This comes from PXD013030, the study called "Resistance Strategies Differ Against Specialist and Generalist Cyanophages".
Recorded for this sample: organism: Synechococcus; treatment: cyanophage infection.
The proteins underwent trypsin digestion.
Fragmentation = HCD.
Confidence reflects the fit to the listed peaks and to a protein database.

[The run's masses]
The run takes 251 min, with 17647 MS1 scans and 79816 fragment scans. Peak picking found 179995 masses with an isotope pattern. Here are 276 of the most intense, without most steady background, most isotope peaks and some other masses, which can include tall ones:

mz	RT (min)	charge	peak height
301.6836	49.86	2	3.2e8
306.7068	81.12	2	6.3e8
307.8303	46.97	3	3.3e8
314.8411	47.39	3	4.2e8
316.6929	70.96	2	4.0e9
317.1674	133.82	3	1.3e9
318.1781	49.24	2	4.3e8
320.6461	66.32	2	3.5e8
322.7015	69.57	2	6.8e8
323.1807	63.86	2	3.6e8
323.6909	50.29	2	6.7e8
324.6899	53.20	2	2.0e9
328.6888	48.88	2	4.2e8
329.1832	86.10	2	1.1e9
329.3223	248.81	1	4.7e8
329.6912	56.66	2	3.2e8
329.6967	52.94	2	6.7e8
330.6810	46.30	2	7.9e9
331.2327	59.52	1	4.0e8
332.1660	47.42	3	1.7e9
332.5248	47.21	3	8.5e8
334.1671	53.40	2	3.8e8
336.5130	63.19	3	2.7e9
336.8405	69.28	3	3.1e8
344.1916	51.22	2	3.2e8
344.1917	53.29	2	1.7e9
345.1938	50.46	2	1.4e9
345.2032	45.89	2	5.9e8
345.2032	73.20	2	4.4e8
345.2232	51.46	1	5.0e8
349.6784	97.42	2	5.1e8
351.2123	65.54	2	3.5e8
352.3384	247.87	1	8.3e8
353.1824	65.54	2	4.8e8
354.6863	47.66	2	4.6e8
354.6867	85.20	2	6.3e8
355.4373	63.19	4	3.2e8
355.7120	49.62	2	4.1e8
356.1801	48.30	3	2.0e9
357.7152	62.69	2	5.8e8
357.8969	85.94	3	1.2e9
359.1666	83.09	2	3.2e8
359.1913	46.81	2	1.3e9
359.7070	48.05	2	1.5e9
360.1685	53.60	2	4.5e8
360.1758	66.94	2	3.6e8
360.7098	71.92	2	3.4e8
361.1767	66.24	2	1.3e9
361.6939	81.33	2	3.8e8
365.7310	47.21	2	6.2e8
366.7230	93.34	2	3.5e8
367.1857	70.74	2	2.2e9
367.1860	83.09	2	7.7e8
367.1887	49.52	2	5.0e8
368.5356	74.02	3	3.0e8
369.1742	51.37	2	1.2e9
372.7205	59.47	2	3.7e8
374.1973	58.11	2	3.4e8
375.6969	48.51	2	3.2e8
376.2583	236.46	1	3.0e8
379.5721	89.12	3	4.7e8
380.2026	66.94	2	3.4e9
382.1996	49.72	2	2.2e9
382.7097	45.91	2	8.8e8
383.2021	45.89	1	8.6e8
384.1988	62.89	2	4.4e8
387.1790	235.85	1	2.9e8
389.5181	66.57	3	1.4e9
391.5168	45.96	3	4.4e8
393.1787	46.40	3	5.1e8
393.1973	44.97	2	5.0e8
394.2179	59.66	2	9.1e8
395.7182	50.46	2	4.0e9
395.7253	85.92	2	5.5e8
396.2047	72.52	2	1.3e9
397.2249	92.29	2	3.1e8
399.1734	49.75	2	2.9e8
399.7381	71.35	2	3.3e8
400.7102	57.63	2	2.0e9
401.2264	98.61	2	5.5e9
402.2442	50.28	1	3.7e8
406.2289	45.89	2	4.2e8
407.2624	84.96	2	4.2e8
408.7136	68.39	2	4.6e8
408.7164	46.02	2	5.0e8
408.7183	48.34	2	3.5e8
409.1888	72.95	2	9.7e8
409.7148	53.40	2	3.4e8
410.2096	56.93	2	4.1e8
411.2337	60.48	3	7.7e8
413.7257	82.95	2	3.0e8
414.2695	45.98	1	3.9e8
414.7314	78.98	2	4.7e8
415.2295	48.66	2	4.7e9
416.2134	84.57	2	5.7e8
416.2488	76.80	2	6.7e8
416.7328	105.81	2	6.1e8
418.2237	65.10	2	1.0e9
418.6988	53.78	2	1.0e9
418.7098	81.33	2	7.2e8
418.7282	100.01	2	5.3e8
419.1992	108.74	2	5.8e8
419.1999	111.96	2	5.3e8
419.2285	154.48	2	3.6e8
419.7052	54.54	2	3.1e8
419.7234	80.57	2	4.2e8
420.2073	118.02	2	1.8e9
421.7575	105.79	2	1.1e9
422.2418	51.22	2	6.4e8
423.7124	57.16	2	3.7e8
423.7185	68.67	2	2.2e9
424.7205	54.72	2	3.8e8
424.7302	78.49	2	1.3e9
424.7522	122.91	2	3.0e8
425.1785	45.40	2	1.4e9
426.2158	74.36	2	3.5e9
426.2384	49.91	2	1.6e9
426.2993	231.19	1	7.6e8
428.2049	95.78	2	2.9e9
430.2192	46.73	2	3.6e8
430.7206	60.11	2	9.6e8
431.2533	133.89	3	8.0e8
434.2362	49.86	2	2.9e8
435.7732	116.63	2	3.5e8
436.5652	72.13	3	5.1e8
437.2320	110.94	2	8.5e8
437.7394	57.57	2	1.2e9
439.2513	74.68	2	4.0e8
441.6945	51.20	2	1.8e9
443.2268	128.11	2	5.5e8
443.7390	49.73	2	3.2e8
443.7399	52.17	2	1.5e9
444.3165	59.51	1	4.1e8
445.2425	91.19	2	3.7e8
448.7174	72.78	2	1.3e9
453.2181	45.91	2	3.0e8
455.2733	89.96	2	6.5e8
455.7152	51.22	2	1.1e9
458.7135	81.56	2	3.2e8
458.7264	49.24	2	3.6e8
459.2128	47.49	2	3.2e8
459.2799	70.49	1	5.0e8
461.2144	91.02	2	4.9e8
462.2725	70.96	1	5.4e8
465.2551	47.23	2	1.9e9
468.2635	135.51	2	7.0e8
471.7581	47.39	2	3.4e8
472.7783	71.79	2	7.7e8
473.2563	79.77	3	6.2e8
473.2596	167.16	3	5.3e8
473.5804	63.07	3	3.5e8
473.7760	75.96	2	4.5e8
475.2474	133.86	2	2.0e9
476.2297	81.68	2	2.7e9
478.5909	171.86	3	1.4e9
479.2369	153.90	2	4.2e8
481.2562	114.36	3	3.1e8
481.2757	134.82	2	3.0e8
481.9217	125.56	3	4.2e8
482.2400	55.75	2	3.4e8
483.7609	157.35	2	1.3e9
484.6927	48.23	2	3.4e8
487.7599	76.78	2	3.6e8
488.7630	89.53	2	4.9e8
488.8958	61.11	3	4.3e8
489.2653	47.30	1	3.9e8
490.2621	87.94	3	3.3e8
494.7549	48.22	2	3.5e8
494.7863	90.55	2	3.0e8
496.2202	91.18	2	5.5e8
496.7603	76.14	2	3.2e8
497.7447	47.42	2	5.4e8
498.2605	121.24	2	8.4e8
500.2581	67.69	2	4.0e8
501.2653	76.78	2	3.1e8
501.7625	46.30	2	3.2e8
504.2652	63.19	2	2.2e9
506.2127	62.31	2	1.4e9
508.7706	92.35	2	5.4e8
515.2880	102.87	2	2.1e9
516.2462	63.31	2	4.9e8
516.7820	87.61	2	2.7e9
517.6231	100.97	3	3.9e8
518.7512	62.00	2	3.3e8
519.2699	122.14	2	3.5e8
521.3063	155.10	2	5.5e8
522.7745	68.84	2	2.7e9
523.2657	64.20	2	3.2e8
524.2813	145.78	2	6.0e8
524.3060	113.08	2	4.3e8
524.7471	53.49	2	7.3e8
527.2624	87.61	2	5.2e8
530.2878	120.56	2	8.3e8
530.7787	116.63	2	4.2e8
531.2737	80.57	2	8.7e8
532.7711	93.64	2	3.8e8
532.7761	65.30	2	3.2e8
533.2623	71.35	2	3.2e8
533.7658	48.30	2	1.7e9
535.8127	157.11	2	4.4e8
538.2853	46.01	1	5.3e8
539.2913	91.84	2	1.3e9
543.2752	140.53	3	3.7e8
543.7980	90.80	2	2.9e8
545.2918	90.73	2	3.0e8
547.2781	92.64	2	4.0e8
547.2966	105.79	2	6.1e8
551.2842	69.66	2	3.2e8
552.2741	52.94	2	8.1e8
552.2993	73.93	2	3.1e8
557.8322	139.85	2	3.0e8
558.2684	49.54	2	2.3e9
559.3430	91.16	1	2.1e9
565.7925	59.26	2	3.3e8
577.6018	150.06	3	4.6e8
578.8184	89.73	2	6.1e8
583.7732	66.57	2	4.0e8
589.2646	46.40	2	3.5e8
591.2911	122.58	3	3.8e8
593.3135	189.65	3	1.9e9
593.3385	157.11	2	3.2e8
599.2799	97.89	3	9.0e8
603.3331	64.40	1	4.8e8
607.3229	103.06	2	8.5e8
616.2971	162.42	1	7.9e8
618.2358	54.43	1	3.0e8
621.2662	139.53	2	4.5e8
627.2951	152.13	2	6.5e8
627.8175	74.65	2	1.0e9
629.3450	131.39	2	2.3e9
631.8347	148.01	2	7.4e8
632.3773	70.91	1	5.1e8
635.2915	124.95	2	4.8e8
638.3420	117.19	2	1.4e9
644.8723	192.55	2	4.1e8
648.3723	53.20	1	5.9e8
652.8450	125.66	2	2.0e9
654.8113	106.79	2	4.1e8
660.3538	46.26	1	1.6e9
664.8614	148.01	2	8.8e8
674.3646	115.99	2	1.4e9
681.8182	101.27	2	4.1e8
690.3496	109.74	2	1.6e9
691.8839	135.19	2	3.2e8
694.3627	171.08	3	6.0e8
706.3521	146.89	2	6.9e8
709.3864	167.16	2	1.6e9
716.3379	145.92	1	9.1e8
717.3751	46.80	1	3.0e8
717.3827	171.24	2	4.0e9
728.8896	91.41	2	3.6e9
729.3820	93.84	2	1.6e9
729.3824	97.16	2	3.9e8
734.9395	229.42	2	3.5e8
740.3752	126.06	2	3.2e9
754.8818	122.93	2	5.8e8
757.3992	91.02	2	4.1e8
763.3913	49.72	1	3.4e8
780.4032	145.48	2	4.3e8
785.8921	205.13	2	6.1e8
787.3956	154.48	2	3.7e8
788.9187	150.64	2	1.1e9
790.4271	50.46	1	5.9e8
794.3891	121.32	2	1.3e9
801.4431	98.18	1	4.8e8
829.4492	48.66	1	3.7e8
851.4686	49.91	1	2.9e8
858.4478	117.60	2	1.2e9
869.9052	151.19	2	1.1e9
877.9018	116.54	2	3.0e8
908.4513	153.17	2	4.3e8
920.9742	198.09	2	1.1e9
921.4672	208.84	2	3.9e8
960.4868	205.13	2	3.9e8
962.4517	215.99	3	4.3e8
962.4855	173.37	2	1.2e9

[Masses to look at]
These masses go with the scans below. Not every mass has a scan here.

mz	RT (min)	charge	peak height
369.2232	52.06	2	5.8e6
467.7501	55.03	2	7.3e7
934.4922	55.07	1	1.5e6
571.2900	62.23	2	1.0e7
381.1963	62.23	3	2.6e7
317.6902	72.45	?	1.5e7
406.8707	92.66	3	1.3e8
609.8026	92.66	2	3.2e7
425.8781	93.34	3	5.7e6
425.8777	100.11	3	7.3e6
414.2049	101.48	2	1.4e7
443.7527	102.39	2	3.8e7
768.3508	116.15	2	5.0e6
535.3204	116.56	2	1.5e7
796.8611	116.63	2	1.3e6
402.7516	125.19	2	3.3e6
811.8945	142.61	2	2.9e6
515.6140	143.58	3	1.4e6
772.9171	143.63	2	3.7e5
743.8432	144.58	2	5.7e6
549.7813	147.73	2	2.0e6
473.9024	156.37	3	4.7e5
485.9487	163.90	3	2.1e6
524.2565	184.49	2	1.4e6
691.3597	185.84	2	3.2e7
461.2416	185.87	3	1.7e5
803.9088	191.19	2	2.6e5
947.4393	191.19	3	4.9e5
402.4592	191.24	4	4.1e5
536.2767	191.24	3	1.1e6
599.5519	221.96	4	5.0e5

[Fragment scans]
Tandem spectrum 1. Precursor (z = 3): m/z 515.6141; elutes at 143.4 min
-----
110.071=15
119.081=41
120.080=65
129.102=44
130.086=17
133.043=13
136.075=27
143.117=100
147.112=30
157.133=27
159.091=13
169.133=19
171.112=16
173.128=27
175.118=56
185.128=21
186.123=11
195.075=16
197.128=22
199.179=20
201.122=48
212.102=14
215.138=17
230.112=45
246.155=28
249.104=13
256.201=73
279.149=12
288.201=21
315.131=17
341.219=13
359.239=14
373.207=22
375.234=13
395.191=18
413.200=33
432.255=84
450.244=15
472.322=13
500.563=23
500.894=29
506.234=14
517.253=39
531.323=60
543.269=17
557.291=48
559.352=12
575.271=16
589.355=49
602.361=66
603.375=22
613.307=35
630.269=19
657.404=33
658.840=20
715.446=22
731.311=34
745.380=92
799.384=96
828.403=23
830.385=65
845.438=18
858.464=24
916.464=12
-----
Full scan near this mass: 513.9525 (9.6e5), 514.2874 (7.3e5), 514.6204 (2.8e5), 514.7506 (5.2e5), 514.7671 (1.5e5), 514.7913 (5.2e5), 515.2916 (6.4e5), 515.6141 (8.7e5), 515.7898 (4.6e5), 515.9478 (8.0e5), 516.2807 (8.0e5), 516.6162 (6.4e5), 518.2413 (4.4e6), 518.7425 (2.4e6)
Fragment annotation: 175.118: y(1); 375.234: y(3); 432.255: y(4); 531.323: y(5); 602.361: y(6); 715.446: y(7); 201.122: b(2); 731.311: b(7); 830.385: b(8); 557.291: b(11)(2+); 173.128: a(2); 341.219: int. LAVG
Candidate: SLKGDDDVLAVGLSR, 99%

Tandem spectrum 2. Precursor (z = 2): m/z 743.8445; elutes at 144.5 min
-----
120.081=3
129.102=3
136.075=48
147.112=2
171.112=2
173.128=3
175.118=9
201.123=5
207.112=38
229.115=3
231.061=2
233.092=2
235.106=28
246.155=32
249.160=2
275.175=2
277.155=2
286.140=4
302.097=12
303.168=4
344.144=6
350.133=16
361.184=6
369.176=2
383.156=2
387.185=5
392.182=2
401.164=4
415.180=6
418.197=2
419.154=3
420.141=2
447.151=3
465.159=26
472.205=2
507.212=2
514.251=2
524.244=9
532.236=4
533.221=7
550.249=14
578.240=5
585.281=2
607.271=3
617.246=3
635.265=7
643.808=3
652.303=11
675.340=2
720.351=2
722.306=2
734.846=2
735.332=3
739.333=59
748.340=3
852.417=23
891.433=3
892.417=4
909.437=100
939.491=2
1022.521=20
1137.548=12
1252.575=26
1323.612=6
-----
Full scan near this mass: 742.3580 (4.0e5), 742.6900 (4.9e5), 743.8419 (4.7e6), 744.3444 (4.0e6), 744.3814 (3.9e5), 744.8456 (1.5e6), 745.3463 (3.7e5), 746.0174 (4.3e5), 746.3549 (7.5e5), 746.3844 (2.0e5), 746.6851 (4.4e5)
Fragment annotation: 175.118: y(1); 246.155: y(2); 361.184: y(3); 524.244: y(4); 652.303: y(5); 739.333: y(6); 852.417: y(7); 909.437: y(8); 1022.521: y(9); 1137.548: y(10); 1252.575: y(11); 1323.612: y(12); 235.106: b(2); 350.133: b(3); 465.159: b(4); 578.240: b(5); 635.265: b(6); 748.340: b(7); 722.306: y(6)-17; 418.197: y(7)-17(2+); 891.433: y(8)-18; 892.417: y(8)-17; 447.151: b(4)-18; 207.112: a(2); 550.249: a(5); 607.271: a(6); 720.351: a(7); 735.332: prec-17(2+); 171.112: int. LG; 173.128: int. LS-28; 201.123: int. LS; 229.115: int. DL; 231.061: int. DD; 286.140: int. DLG; 302.097: int. ADD; 344.144: int. DDL; 401.164: int. DDLG; 415.180: int. ADDL; 136.075: imm(Y)
Candidate: YADDLGLSQYDAR, 99%

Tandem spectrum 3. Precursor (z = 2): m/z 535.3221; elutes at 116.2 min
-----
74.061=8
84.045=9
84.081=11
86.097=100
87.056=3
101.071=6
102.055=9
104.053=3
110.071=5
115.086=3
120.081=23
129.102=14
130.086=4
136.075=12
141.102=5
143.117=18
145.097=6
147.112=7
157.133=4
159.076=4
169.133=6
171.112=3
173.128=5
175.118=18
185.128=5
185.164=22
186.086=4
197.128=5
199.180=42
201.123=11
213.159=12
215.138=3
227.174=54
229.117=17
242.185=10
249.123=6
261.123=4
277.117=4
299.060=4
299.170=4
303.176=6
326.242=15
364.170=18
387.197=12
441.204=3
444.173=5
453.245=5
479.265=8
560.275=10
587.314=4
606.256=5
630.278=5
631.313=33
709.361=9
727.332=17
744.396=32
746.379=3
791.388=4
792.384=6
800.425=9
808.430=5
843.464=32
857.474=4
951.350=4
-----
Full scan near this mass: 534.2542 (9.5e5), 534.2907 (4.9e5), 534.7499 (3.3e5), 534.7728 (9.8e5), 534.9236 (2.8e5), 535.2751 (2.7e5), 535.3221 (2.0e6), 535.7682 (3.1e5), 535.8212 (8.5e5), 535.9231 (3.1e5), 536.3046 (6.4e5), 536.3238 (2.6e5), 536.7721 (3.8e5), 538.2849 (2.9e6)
Fragment annotation: 175.118: y(1); 303.176: y(2); 560.275: y(4); 631.313: y(5); 744.396: y(6); 843.464: y(7); 227.174: b(2); 326.242: b(3); 199.180: a(2); 157.133: int. IA-28; 185.128: int. IA; 185.164: int. LV-28; 213.159: int. LV; 84.045: imm(E-18); 86.097: imm(L/I); 101.071: imm(Q); 102.055: imm(E)
Candidate: LLVIAQEQR, 99%

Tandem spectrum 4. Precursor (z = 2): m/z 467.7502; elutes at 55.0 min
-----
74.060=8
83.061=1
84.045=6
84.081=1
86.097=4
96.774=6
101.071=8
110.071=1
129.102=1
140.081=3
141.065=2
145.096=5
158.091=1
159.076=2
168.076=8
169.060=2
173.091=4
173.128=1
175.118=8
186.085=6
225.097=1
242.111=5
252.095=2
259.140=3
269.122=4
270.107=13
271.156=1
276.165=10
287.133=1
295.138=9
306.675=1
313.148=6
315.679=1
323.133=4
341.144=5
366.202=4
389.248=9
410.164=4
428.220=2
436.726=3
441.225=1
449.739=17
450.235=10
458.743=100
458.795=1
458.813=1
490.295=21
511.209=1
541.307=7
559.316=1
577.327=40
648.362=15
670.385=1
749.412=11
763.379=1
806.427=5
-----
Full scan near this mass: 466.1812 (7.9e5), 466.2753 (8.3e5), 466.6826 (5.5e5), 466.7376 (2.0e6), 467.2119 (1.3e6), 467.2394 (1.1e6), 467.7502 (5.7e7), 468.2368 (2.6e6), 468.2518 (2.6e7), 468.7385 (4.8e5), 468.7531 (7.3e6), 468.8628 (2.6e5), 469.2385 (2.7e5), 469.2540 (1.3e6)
Fragment annotation: 175.118: y(1); 276.165: y(2); 389.248: y(3); 490.295: y(4); 577.327: y(5); 648.362: y(6); 749.412: y(7); 806.427: y(8); 186.085: b(2); 287.133: b(3); 559.316: y(5)-18; 315.679: y(6)-18(2+); 366.202: y(7)-18(2+); 168.076: b(2)-18; 169.060: b(2)-17; 269.122: b(3)-18; 270.107: b(3)-17; 341.144: b(4)-17; 101.071: a(1); 158.091: a(2); 259.140: a(3); 458.743: prec-18(2+); 141.065: int. GT-18; 145.096: int. TA-28; 159.076: int. GT; 173.091: int. TA; 74.060: imm(T); 84.045: imm(Q-17); 86.097: imm(L/I)
Candidate: QGTASTLTR, 99%

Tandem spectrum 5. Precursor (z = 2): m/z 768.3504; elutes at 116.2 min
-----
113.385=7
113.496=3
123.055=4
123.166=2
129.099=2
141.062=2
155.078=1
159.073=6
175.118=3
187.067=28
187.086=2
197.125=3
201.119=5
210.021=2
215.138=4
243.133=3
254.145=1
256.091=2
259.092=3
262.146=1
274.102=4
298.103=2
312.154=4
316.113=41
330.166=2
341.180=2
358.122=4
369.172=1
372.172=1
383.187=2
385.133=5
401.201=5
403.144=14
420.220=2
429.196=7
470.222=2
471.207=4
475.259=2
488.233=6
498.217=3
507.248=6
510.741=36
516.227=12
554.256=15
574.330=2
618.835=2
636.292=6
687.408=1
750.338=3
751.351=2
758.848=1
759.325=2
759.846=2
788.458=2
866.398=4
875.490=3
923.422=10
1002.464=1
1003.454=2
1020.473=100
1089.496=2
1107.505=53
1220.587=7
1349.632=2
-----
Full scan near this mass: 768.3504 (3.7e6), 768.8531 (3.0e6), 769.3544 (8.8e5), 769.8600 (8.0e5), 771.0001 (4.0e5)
Fragment annotation: 175.118: y(1); 420.220: y(4); 507.248: y(5); 636.292: y(6); 866.398: y(8); 923.422: y(9); 1020.473: y(10); 510.741: y(10)(2+); 1107.505: y(11); 554.256: y(11)(2+); 1220.587: y(12); 1349.632: y(13); 316.113: b(3); 429.196: b(4); 516.227: b(5); 1002.464: y(10)-18; 1003.454: y(10)-17; 1089.496: y(11)-18; 298.103: b(3)-18; 498.217: b(5)-18; 751.351: b(8)-18; 401.201: a(4); 488.233: a(5); 215.138: int. EI-28; 243.133: int. EI; 259.092: int. EE; 312.154: int. EIS-18; 330.166: int. EIS; 341.180: int. SPGV; 372.172: int. EEI
Candidate: GEEISPGVMESSASR, 99%

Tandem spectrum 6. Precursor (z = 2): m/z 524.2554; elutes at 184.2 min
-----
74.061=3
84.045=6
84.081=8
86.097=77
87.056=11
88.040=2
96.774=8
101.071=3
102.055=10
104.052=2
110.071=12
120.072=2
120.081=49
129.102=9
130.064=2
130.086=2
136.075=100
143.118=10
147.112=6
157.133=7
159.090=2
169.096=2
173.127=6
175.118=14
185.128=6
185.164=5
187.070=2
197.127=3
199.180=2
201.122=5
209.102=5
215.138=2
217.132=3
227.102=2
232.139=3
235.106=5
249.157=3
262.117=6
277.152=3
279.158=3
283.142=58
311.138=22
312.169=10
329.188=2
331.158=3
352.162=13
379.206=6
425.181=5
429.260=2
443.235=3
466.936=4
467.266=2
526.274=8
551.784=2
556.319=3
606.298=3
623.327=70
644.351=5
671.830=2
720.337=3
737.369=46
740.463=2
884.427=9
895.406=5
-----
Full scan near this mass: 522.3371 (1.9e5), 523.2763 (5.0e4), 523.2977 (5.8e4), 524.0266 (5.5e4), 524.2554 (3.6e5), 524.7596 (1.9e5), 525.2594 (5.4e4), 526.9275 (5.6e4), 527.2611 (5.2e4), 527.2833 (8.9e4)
Fragment annotation: 175.118: y(1); 232.139: y(2); 379.206: y(3); 526.274: y(4); 623.327: y(5); 312.169: y(5)(2+); 737.369: y(6); 311.138: b(2); 425.181: b(3); 606.298: y(5)-17; 720.337: y(6)-17; 283.142: a(2); 262.117: int. FN; 352.162: int. FFG; 87.056: imm(N); 120.081: imm(F); 136.075: imm(Y)
Candidate: YFNPFFGR, 99%

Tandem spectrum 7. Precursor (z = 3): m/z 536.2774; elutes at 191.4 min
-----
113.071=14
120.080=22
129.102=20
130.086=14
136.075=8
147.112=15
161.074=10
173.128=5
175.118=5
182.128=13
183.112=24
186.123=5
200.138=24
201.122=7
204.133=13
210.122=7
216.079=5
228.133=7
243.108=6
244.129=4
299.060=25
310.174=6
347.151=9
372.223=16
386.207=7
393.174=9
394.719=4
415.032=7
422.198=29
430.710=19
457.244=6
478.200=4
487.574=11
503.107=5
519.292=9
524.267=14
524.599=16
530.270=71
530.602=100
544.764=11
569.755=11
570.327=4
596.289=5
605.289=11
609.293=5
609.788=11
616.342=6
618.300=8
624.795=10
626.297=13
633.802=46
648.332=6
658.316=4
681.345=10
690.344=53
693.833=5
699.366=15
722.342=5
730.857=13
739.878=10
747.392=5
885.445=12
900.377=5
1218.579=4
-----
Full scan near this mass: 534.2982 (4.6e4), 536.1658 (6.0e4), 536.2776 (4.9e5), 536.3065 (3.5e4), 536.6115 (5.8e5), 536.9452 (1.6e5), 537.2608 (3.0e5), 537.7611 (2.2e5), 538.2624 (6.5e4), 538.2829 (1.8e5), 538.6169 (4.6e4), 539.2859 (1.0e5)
Fragment annotation: 147.112: y(1); 204.133: y(2); 372.223: y(4); 519.292: y(5); 648.332: y(6); 747.392: y(7); 900.377: y(8); 605.289: y(11)(2+); 633.802: y(12)(2+); 690.344: y(13)(2+); 739.878: y(14)(2+); 228.133: b(2); 129.102: y(1)-18; 130.086: y(1)-17; 186.123: y(2)-18; 596.289: y(11)-18(2+); 624.795: y(12)-18(2+); 681.345: y(13)-18(2+); 210.122: b(2)-18; 1218.579: b(11)-17; 200.138: a(2); 530.270: prec-18(3+); 530.602: prec-17(3+); 120.080: imm(F)
Candidate: QVIGPVLDVEFPAGK with a potassium ion in place of a proton (+37.956 Da) (unlocalised), 90%

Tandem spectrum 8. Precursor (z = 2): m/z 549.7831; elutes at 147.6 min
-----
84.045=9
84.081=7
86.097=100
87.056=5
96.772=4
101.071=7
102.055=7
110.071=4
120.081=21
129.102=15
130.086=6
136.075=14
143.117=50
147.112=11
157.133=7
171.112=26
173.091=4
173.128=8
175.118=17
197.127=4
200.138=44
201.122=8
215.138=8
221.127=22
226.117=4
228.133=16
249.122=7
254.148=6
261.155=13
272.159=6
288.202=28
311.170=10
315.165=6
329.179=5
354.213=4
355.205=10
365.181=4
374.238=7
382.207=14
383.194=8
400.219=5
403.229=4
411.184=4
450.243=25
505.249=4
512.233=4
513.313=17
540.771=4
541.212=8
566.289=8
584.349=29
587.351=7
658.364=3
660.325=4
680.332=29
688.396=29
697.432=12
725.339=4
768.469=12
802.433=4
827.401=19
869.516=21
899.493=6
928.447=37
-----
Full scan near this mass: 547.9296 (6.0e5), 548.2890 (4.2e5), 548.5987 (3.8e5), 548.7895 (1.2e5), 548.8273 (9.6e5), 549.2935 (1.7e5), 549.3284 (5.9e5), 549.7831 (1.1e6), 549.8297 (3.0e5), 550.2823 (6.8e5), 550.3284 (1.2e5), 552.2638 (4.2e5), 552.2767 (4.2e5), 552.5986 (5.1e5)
Fragment annotation: 175.118: y(1); 288.202: y(2); 403.229: y(3); 566.289: y(4); 680.332: y(5); 827.401: y(6); 928.447: y(7); 171.112: b(2); 272.159: b(3); 254.148: b(3)-18; 143.117: a(2); 540.771: prec-18(2+); 173.128: int. VT-28; 201.122: int. VT; 221.127: int. TF-28; 249.122: int. TF; 86.097: imm(L/I); 87.056: imm(N); 120.081: imm(F); 136.075: imm(Y)
Candidate: AVTFNYDLR, 99%

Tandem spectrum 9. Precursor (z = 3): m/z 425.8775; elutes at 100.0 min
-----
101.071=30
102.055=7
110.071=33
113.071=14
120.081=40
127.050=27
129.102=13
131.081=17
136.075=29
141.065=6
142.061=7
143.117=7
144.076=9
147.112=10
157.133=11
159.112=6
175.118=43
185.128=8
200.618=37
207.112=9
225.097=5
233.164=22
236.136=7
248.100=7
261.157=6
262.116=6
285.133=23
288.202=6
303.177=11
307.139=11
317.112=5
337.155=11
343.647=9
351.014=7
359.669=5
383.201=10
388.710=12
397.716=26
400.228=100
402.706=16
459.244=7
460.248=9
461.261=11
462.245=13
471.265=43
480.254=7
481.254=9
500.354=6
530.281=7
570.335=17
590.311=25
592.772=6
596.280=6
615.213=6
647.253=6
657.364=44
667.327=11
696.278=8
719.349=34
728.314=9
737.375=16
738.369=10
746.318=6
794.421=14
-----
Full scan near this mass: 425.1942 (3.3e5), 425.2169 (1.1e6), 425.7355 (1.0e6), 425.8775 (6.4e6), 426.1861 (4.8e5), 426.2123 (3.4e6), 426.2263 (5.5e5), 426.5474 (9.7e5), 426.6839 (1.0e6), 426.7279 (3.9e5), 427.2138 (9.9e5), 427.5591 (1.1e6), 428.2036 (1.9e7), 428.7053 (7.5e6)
Fragment annotation: 175.118: y(1); 303.177: y(2); 400.228: y(3); 200.618: y(3)(2+); 471.265: y(4); 236.136: y(4)(2+); 570.335: y(5); 657.364: y(6); 794.421: y(7); 397.716: y(7)(2+); 383.201: y(3)-17; 388.710: y(7)-18(2+); 462.245: y(8)-18(2+); 144.076: a(1); 307.139: a(2); 225.097: int. HS; 285.133: int. FH; 101.071: imm(Q); 110.071: imm(H); 120.081: imm(F); 136.075: imm(Y)
Candidate: [Carbamidomethyl]-NYFHSVAPQR, 65%

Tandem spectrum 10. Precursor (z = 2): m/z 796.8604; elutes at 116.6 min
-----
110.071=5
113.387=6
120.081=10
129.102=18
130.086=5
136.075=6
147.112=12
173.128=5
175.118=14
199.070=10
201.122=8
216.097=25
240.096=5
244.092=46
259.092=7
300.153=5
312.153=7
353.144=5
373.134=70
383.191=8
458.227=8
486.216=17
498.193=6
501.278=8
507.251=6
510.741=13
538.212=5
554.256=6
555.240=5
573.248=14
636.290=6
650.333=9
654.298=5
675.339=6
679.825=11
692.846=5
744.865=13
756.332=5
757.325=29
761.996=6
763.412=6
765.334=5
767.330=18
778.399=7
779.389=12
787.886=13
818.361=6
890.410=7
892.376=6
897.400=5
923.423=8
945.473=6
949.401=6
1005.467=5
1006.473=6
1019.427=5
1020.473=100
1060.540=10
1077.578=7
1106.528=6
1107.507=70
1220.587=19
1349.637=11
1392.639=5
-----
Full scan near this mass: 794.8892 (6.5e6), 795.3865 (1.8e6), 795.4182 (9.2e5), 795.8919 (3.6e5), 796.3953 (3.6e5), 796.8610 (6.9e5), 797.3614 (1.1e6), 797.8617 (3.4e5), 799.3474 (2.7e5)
Relative to scan 5, the neutral mass is about 57.02 Da heavier. The peaks in common include scan 5's y(6), y(9), y(10), y(10)(2+), y(11), y(11)(2+), y(12) and y(13). Moved by the same mass: that scan's b(3) to 373.134, b(4) to 486.216, b(5) to 573.248.
Fragment annotation: 175.118: y(1); 507.251: y(5); 636.290: y(6); 767.330: y(7); 923.423: y(9); 1020.473: y(10); 510.741: y(10)(2+); 1107.507: y(11); 554.256: y(11)(2+); 1220.587: y(12); 1349.637: y(13); 244.092: b(2); 373.134: b(3); 486.216: b(4); 573.248: b(5); 555.240: b(5)-18; 216.097: a(2); 173.128: int. IS-28; 201.122: int. IS; 259.092: int. EE
Candidate: [Carbamidomethyl]-GEEISPGVMESSASR, 65% / GE[Carbamidomethyl]EISPGVMESSASR, 5%
Same sequence; the site is what is uncertain.

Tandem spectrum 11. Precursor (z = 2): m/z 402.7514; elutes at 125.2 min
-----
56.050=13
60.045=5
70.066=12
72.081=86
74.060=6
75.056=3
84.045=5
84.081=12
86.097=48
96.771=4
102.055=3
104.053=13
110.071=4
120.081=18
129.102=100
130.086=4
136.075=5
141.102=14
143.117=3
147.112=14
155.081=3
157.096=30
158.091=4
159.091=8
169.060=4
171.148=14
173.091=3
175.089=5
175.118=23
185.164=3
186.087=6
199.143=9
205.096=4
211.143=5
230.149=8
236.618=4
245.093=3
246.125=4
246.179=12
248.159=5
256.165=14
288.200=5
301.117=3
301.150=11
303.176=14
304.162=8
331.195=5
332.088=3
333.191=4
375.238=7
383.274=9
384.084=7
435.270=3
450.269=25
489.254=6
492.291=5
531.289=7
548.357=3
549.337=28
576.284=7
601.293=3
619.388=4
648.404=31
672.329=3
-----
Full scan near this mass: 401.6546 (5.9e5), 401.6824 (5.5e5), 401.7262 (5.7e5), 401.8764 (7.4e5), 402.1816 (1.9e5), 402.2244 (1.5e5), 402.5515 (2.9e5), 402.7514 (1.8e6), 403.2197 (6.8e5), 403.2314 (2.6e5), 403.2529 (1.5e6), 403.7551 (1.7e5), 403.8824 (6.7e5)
Fragment annotation: 147.112: y(1); 246.179: y(2); 450.269: y(4); 549.337: y(5); 648.404: y(6); 157.096: b(2); 256.165: b(3); 130.086: y(1)-17; 375.238: y(3)-18; 129.102: a(2); 171.148: int. VV-28; 199.143: int. VV; 205.096: int. GF; 304.162: int. VGF; 72.081: imm(V); 84.081: imm(K-17); 120.081: imm(F)
Candidate: GVVVGFVK, 99%

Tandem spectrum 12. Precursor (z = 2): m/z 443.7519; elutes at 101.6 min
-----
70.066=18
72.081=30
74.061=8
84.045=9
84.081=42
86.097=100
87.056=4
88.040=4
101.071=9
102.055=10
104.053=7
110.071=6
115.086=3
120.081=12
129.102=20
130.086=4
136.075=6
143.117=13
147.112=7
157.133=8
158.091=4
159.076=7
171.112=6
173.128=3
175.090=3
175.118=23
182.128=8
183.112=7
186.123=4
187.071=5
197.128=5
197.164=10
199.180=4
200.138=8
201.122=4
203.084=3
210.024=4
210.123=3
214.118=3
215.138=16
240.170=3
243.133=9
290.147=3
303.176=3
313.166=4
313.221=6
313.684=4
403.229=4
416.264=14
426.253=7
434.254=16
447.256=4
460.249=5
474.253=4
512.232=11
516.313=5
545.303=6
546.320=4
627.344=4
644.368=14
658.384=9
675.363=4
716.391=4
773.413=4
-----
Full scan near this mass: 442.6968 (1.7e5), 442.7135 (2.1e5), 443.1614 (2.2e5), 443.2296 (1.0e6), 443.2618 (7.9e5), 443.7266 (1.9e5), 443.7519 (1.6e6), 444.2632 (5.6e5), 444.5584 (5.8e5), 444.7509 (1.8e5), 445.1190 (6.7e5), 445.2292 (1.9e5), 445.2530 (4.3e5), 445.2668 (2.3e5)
Fragment annotation: 175.118: y(1); 290.147: y(2); 403.229: y(3); 516.313: y(4); 644.368: y(5); 773.413: y(6); 243.133: b(2); 158.091: y(1)-17; 627.344: y(5)-17; 313.684: y(5)-18(2+); 215.138: a(2); 84.045: imm(E-18); 86.097: imm(L/I); 88.040: imm(D); 101.071: imm(Q); 102.055: imm(E)
Candidate: LEQLIDR, 99%

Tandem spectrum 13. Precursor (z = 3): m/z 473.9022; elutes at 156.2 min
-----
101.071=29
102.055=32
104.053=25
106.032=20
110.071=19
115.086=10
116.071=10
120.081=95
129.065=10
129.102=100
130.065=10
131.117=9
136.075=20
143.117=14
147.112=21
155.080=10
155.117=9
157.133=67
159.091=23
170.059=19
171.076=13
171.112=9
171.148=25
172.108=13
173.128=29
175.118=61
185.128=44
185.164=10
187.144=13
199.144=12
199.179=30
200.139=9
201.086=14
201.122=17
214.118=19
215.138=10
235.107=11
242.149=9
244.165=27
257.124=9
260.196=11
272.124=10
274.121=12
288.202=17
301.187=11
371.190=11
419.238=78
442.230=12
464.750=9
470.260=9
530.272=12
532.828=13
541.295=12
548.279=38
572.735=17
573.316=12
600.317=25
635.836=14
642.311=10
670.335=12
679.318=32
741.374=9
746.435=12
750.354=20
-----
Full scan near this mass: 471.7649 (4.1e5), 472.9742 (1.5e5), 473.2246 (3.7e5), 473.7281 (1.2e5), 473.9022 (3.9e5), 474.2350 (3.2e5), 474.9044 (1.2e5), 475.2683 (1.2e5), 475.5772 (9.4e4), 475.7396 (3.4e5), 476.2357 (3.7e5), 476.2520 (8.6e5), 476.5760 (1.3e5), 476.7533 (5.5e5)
Fragment annotation: 175.118: y(1); 419.238: y(3); 548.279: y(4); 679.318: y(5); 750.354: y(6); 199.144: b(2); 470.260: b(5); 541.295: b(6); 670.335: b(7); 741.374: b(8); 530.272: y(4)-18; 171.148: a(2); 214.118: int. AAA; 272.124: int. EAA; 371.190: int. VEAA; 102.055: imm(E); 104.053: imm(M); 120.081: imm(F)
Candidate: VVEAAAEAMEPFR, 99%

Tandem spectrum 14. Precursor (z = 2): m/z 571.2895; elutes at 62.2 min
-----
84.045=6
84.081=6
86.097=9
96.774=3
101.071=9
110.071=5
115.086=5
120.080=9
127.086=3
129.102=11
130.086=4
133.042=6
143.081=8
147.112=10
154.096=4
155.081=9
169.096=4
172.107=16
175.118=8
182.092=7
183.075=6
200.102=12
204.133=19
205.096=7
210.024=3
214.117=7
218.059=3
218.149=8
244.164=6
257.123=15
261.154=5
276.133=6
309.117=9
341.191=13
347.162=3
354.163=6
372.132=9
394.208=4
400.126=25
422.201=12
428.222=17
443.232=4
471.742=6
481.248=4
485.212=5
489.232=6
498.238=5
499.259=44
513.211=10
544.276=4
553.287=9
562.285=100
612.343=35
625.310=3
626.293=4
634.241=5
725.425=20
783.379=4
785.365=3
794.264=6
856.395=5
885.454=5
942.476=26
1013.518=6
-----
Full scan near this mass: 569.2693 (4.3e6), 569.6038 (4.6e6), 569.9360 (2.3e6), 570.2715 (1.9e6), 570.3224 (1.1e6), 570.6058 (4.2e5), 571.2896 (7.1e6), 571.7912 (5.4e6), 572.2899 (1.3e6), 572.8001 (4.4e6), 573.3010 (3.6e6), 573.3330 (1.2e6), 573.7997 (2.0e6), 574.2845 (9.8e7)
Fragment annotation: 147.112: y(1); 204.133: y(2); 341.191: y(3); 428.222: y(4); 499.259: y(5); 612.343: y(6); 725.425: y(7); 885.454: y(8); 443.232: y(8)(2+); 942.476: y(9); 471.742: y(9)(2+); 1013.518: y(10); 200.102: b(2); 257.123: b(3); 498.238: b(10)(2+); 129.102: y(1)-18; 130.086: y(1)-17; 481.248: y(5)-18; 182.092: b(2)-18; 183.075: b(2)-17; 400.126: b(4)-17; 513.211: b(5)-17; 625.310: b(6)-18; 626.293: b(6)-17; 783.379: b(8)-18; 489.232: b(10)-18(2+); 101.071: a(1); 172.107: a(2); 562.285: prec-18(2+); 218.059: int. GC[Carbamidomethyl]; 84.045: imm(Q-17); 84.081: imm(K-17); 86.097: imm(L/I); 110.071: imm(H); 133.042: imm(C(cam))
Candidate: QAGC[Carbamidomethyl]LIASHGK, 99%

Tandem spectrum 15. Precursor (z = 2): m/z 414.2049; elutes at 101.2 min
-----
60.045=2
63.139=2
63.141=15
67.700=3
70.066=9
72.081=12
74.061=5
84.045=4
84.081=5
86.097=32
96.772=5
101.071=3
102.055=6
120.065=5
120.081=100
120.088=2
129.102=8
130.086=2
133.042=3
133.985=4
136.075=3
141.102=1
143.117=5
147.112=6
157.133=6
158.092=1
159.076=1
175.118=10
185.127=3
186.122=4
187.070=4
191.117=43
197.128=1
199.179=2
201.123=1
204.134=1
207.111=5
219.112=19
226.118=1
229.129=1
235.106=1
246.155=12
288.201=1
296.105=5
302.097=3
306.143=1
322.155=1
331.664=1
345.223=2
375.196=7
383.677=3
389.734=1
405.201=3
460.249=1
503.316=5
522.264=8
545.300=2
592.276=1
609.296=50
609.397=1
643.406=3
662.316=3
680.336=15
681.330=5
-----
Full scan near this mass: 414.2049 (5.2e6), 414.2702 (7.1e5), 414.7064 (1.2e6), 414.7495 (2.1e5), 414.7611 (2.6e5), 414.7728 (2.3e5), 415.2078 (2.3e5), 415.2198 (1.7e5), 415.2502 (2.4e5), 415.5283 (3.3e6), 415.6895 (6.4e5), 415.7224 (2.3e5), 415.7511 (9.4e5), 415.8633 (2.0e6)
Fragment annotation: 175.118: y(1); 246.155: y(2); 375.196: y(3); 522.264: y(4); 609.296: y(5); 680.336: y(6); 219.112: b(2); 306.143: b(3); 158.092: y(1)-17; 229.129: y(2)-17; 592.276: y(5)-17; 662.316: y(6)-18; 331.664: y(6)-18(2+); 191.117: a(2); 405.201: prec-18(2+); 159.076: int. AS; 207.111: int. SF-28; 235.106: int. SF; 60.045: imm(S); 84.045: imm(E-18); 102.055: imm(E); 120.081: imm(F)
Candidate: FASFEAR, 99%

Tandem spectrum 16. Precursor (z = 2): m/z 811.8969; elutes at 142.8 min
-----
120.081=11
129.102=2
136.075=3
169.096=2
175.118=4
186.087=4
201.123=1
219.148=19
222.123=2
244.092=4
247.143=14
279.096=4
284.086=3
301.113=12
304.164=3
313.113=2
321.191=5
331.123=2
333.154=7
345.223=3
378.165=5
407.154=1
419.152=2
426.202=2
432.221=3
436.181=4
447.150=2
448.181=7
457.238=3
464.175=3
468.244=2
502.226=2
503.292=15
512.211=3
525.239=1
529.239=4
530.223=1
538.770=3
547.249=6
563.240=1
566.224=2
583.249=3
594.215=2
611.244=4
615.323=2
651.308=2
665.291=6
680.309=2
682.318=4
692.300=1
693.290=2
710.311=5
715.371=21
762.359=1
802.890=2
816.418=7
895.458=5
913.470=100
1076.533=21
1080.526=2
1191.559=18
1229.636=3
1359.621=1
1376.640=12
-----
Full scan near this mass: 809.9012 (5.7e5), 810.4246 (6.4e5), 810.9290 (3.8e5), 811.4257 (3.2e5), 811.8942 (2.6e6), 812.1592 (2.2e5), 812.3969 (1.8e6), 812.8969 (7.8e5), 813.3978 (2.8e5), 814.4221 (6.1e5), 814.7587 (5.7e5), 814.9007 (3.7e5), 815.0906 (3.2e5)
Fragment annotation: 175.118: y(1); 345.223: y(3); 503.292: y(5); 715.371: y(7); 816.418: y(8); 913.470: y(9); 457.238: y(9)(2+); 1076.533: y(10); 538.770: y(10)(2+); 1191.559: y(11); 1376.640: y(13); 762.359: y(14)(2+); 247.143: b(2); 304.164: b(3); 432.221: b(4); 547.249: b(5); 710.311: b(6); 895.458: y(9)-18; 651.308: y(12)-18(2+); 1359.621: y(13)-17; 680.309: y(13)-17(2+); 529.239: b(5)-18; 530.223: b(5)-17; 692.300: b(6)-18; 693.290: b(6)-17; 219.148: a(2); 682.318: a(6); 802.890: prec-18(2+); 186.087: int. GQ; 244.092: int. QD; 279.096: int. DY; 301.113: int. GQD; 331.123: int. DGTG; 333.154: int. FGQ; 407.154: int. QDY; 448.181: int. FGQD; 464.175: int. GQDY; 120.081: imm(F); 136.075: imm(Y)
Candidate: VFGQDYPTPDGTGIR, 99%

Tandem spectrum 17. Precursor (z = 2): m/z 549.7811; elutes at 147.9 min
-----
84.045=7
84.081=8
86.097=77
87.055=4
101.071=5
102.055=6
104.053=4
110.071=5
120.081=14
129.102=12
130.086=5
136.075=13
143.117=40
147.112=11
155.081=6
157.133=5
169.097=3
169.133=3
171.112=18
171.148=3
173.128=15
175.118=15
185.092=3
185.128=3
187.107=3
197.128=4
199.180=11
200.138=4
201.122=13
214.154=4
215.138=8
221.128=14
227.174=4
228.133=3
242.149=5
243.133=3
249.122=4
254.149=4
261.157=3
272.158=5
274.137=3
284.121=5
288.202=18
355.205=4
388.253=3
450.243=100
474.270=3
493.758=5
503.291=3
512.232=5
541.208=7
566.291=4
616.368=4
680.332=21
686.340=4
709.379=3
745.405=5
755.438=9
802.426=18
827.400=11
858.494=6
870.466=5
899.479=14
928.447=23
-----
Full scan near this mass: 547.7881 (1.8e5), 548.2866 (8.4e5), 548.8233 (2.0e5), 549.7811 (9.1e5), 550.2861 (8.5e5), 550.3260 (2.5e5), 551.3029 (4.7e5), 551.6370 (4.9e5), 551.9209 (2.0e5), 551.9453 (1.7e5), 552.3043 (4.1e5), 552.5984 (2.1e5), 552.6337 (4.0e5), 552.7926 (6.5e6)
The same precursor as scan 8 and at about the same time. Recurring here: that scan's b(2), b(3), y(1), y(2), y(4), y(5), y(6) and y(7).
Fragment annotation: 175.118: y(1); 288.202: y(2); 566.291: y(4); 680.332: y(5); 827.400: y(6); 928.447: y(7); 171.112: b(2); 272.158: b(3); 254.149: b(3)-18; 143.117: a(2); 173.128: int. VT-28; 201.122: int. VT; 221.128: int. TF-28; 249.122: int. TF; 86.097: imm(L/I); 87.055: imm(N); 120.081: imm(F); 136.075: imm(Y)
Candidate: AVTFNYDLR, 99%

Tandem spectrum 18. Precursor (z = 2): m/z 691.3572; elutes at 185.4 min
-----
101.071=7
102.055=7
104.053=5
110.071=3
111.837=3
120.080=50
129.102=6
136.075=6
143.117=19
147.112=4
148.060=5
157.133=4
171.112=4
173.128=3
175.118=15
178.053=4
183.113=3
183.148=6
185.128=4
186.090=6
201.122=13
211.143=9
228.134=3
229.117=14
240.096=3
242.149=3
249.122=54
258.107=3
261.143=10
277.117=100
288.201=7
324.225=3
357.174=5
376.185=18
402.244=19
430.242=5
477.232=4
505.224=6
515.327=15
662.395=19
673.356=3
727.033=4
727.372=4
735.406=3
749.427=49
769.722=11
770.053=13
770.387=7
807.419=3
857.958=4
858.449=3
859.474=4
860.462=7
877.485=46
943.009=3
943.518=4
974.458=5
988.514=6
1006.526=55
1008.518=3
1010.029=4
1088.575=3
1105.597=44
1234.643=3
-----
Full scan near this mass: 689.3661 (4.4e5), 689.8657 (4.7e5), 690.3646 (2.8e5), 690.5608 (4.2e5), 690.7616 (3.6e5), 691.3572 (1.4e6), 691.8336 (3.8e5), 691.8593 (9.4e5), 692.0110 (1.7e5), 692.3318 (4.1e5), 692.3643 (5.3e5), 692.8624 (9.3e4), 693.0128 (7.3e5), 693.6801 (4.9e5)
Fragment annotation: 175.118: y(1); 288.201: y(2); 402.244: y(3); 515.327: y(4); 662.395: y(5); 749.427: y(6); 877.485: y(7); 1006.526: y(8); 1105.597: y(9); 1234.643: y(10); 277.117: b(2); 376.185: b(3); 505.224: b(4); 859.474: y(7)-18; 860.462: y(7)-17; 430.242: y(7)-18(2+); 988.514: y(8)-18; 1088.575: y(9)-17; 249.122: a(2); 477.232: a(4); 201.122: int. EV-28; 228.134: int. IN; 229.117: int. EV; 240.096: int. EQ-18; 258.107: int. EQ; 357.174: int. VEQ; 101.071: imm(Q); 102.055: imm(E); 120.080: imm(F)
Candidate: FEVEQSFINLR, 99%

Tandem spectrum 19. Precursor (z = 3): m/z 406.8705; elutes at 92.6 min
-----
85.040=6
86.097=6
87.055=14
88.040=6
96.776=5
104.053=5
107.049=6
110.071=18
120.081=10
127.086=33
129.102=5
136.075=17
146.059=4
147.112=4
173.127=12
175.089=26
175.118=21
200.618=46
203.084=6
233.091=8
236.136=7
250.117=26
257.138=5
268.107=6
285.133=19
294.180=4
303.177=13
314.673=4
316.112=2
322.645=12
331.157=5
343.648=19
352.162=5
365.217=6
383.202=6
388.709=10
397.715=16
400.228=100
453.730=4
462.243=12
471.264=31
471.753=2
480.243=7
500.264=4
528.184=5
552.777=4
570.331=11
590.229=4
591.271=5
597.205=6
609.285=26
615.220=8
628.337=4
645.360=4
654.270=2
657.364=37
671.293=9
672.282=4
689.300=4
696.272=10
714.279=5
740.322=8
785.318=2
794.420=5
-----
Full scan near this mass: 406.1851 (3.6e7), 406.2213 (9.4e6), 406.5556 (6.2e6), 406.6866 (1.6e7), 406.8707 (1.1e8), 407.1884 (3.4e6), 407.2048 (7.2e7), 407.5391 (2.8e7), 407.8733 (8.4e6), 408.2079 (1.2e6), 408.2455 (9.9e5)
Fragment annotation: 175.118: y(1); 303.177: y(2); 400.228: y(3); 200.618: y(3)(2+); 471.264: y(4); 236.136: y(4)(2+); 570.331: y(5); 657.364: y(6); 794.420: y(7); 397.715: y(7)(2+); 552.777: y(9)(2+); 383.202: y(3)-17; 388.709: y(7)-18(2+); 462.243: y(8)-18(2+); 87.055: a(1); 250.117: a(2); 257.138: int. FH-28; 285.133: int. FH; 110.071: imm(H); 120.081: imm(F); 136.075: imm(Y)
Candidate: NYFHSVAPQR, 99%

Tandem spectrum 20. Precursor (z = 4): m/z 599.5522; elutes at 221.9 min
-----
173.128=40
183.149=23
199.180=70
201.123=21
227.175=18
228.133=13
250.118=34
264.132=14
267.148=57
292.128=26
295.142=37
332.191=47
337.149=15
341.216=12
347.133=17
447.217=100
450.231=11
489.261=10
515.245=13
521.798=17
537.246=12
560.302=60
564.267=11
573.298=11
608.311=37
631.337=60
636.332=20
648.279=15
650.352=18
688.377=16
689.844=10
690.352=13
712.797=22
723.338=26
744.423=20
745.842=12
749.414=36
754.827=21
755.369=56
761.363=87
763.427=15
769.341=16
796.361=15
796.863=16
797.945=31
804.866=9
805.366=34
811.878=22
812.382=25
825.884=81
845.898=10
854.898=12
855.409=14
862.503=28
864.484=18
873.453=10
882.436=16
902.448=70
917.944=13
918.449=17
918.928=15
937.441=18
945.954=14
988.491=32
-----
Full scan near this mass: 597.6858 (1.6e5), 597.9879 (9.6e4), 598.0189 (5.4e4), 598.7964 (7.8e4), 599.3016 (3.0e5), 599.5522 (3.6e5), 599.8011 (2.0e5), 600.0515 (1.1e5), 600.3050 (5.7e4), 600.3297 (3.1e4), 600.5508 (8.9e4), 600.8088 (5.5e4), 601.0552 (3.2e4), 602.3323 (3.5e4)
Fragment annotation: no assignments
Candidate: no reliable match

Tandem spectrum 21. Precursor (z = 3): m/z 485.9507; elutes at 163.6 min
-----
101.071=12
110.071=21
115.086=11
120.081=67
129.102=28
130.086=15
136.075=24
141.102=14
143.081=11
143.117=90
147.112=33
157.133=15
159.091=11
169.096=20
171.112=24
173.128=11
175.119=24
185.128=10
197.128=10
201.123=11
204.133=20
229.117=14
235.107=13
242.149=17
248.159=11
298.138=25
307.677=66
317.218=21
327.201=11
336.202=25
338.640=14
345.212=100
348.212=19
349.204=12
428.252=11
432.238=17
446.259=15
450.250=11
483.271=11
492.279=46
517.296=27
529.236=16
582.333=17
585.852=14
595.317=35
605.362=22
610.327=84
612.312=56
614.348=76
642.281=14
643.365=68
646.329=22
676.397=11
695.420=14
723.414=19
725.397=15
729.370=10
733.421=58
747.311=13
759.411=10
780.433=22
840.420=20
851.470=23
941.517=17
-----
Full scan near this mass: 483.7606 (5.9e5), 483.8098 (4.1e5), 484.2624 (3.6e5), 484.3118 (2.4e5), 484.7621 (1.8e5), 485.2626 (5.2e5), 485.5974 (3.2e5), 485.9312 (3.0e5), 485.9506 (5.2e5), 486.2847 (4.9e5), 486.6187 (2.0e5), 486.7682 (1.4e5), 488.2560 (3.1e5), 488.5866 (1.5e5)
Fragment annotation: 147.112: y(1); 248.159: y(2); 345.212: y(3); 492.279: y(4); 605.362: y(5); 676.397: y(6); 733.421: y(7); 585.852: y(11)(2+); 643.365: y(12)(2+); 171.112: b(2); 610.327: b(6); 723.414: b(7); 780.433: b(8); 851.470: b(9); 129.102: y(1)-18; 130.086: y(1)-17; 327.201: y(3)-18; 143.117: a(2); 582.333: a(6); 695.420: a(7); 141.102: int. PA-28; 157.133: int. AI-28; 169.096: int. PA; 185.128: int. AI; 201.123: int. ID-28; 229.117: int. ID; 242.149: int. AIG; 120.081: imm(F)
Candidate: GIDRPAIGALFPTK, 99%
Probably co-isolated: VVHFEIDPAEIGK (3+), giving 204.133: y(2); 317.218: y(3); 336.202: b(3); 446.259: y(4); 483.271: b(4); 517.296: y(5); 612.312: b(5); 614.348: y(6); 725.397: b(6); 729.370: y(7); 840.420: b(7)

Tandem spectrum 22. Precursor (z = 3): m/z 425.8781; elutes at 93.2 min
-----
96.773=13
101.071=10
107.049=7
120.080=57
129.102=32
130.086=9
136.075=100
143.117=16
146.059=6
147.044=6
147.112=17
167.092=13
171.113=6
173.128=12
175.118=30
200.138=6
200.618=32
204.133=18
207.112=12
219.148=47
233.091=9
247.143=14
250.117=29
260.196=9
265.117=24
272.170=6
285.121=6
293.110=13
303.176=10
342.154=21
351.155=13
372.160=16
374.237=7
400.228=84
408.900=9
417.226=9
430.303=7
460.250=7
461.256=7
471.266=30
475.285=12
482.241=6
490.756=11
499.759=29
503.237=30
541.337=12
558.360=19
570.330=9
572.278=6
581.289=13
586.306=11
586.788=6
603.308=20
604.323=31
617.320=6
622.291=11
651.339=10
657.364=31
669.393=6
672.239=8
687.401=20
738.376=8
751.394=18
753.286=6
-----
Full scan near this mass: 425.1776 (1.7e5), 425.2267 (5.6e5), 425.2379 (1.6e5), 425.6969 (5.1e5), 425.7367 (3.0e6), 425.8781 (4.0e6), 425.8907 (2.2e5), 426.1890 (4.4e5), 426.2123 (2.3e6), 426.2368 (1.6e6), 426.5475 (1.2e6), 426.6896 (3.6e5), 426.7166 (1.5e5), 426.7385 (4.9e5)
Against scan 19, the neutral mass is about 57.02 Da heavier. Recurring here: scan 19's y(1), y(2), y(3), y(3)(2+), y(4), y(5) and y(6). Shifted by that mass, divided by the ion's charge: that scan's y(9)(2+) to 581.289.
Fragment annotation: 175.118: y(1); 303.176: y(2); 400.228: y(3); 200.618: y(3)(2+); 471.266: y(4); 570.330: y(5); 657.364: y(6); 499.759: y(8)(2+); 581.289: y(9)(2+); 490.756: y(8)-18(2+); 250.117: a(2); 143.117: int. VA-28; 171.113: int. VA; 342.154: int. FH[Carbamidomethyl]; 101.071: imm(Q); 120.080: imm(F); 136.075: imm(Y)
Candidate: NYFH[Carbamidomethyl]SVAPQR, 70%

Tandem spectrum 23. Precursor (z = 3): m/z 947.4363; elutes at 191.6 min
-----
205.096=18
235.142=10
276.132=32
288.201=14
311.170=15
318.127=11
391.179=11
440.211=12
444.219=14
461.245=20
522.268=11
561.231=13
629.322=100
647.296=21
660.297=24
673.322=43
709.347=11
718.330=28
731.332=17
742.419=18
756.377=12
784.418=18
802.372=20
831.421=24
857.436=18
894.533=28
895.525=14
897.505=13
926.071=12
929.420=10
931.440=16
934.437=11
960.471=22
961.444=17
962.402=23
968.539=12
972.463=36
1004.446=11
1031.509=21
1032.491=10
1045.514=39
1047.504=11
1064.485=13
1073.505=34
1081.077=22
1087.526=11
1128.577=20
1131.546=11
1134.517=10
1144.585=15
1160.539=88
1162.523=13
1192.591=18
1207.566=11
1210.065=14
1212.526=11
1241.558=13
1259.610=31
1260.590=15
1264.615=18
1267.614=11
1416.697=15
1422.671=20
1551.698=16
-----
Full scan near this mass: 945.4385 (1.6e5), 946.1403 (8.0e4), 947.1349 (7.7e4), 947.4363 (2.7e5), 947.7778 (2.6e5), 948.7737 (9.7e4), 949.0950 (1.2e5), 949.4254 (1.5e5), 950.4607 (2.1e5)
Fragment annotation: 288.201: y(2); 629.322: y(5); 857.436: y(7); 972.463: y(8); 1073.505: y(9); 1160.539: y(10); 1259.610: y(11); 1422.671: y(12); 1551.698: y(13); 561.231: b(5); 660.297: b(6); 731.332: b(7); 802.372: b(8); 962.402: b(9)
Candidate: DVSMQVAAC[Carbamidomethyl]P[Oxidation]NVEYVSTDDIPDEIR via the M+1 peak, 90%

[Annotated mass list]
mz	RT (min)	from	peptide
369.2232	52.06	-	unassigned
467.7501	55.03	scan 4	QGTASTLTR
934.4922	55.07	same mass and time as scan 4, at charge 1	QGTASTLTR
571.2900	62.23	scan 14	QAGC[Carbamidomethyl]LIASHGK
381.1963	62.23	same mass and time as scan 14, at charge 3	QAGC[Carbamidomethyl]LIASHGK
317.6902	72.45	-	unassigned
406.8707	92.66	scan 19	NYFHSVAPQR
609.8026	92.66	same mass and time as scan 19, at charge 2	NYFHSVAPQR
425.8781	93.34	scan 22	NYFH[Carbamidomethyl]SVAPQR (uncertain)
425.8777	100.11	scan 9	[Carbamidomethyl]-NYFHSVAPQR (uncertain)
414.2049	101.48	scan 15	FASFEAR
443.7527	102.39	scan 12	LEQLIDR
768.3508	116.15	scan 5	GEEISPGVMESSASR
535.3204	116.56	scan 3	LLVIAQEQR
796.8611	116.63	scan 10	[Carbamidomethyl]-GEEISPGVMESSASR (uncertain)
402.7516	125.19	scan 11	GVVVGFVK
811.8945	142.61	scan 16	VFGQDYPTPDGTGIR
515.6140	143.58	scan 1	SLKGDDDVLAVGLSR
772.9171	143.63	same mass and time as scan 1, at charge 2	SLKGDDDVLAVGLSR
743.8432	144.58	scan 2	YADDLGLSQYDAR
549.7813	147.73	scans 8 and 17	AVTFNYDLR
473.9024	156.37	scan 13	VVEAAAEAMEPFR
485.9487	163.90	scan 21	GIDRPAIGALFPTK
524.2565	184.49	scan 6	YFNPFFGR
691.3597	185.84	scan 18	FEVEQSFINLR
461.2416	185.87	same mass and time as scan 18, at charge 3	FEVEQSFINLR
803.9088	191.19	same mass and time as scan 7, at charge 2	QVIGPVLDVEFPAGK with a potassium ion in place of a proton (+37.956 Da); the site is not settled
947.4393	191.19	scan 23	DVSMQVAAC[Carbamidomethyl]P[Oxidation]NVEYVSTDDIPDEIR via the M+1 peak
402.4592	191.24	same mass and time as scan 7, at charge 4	QVIGPVLDVEFPAGK plus a potassium ion in place of a proton (+37.956 Da), site not determined
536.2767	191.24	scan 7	QVIGPVLDVEFPAGK + a potassium ion in place of a proton (+37.956 Da) (site open)
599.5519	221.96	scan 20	unassigned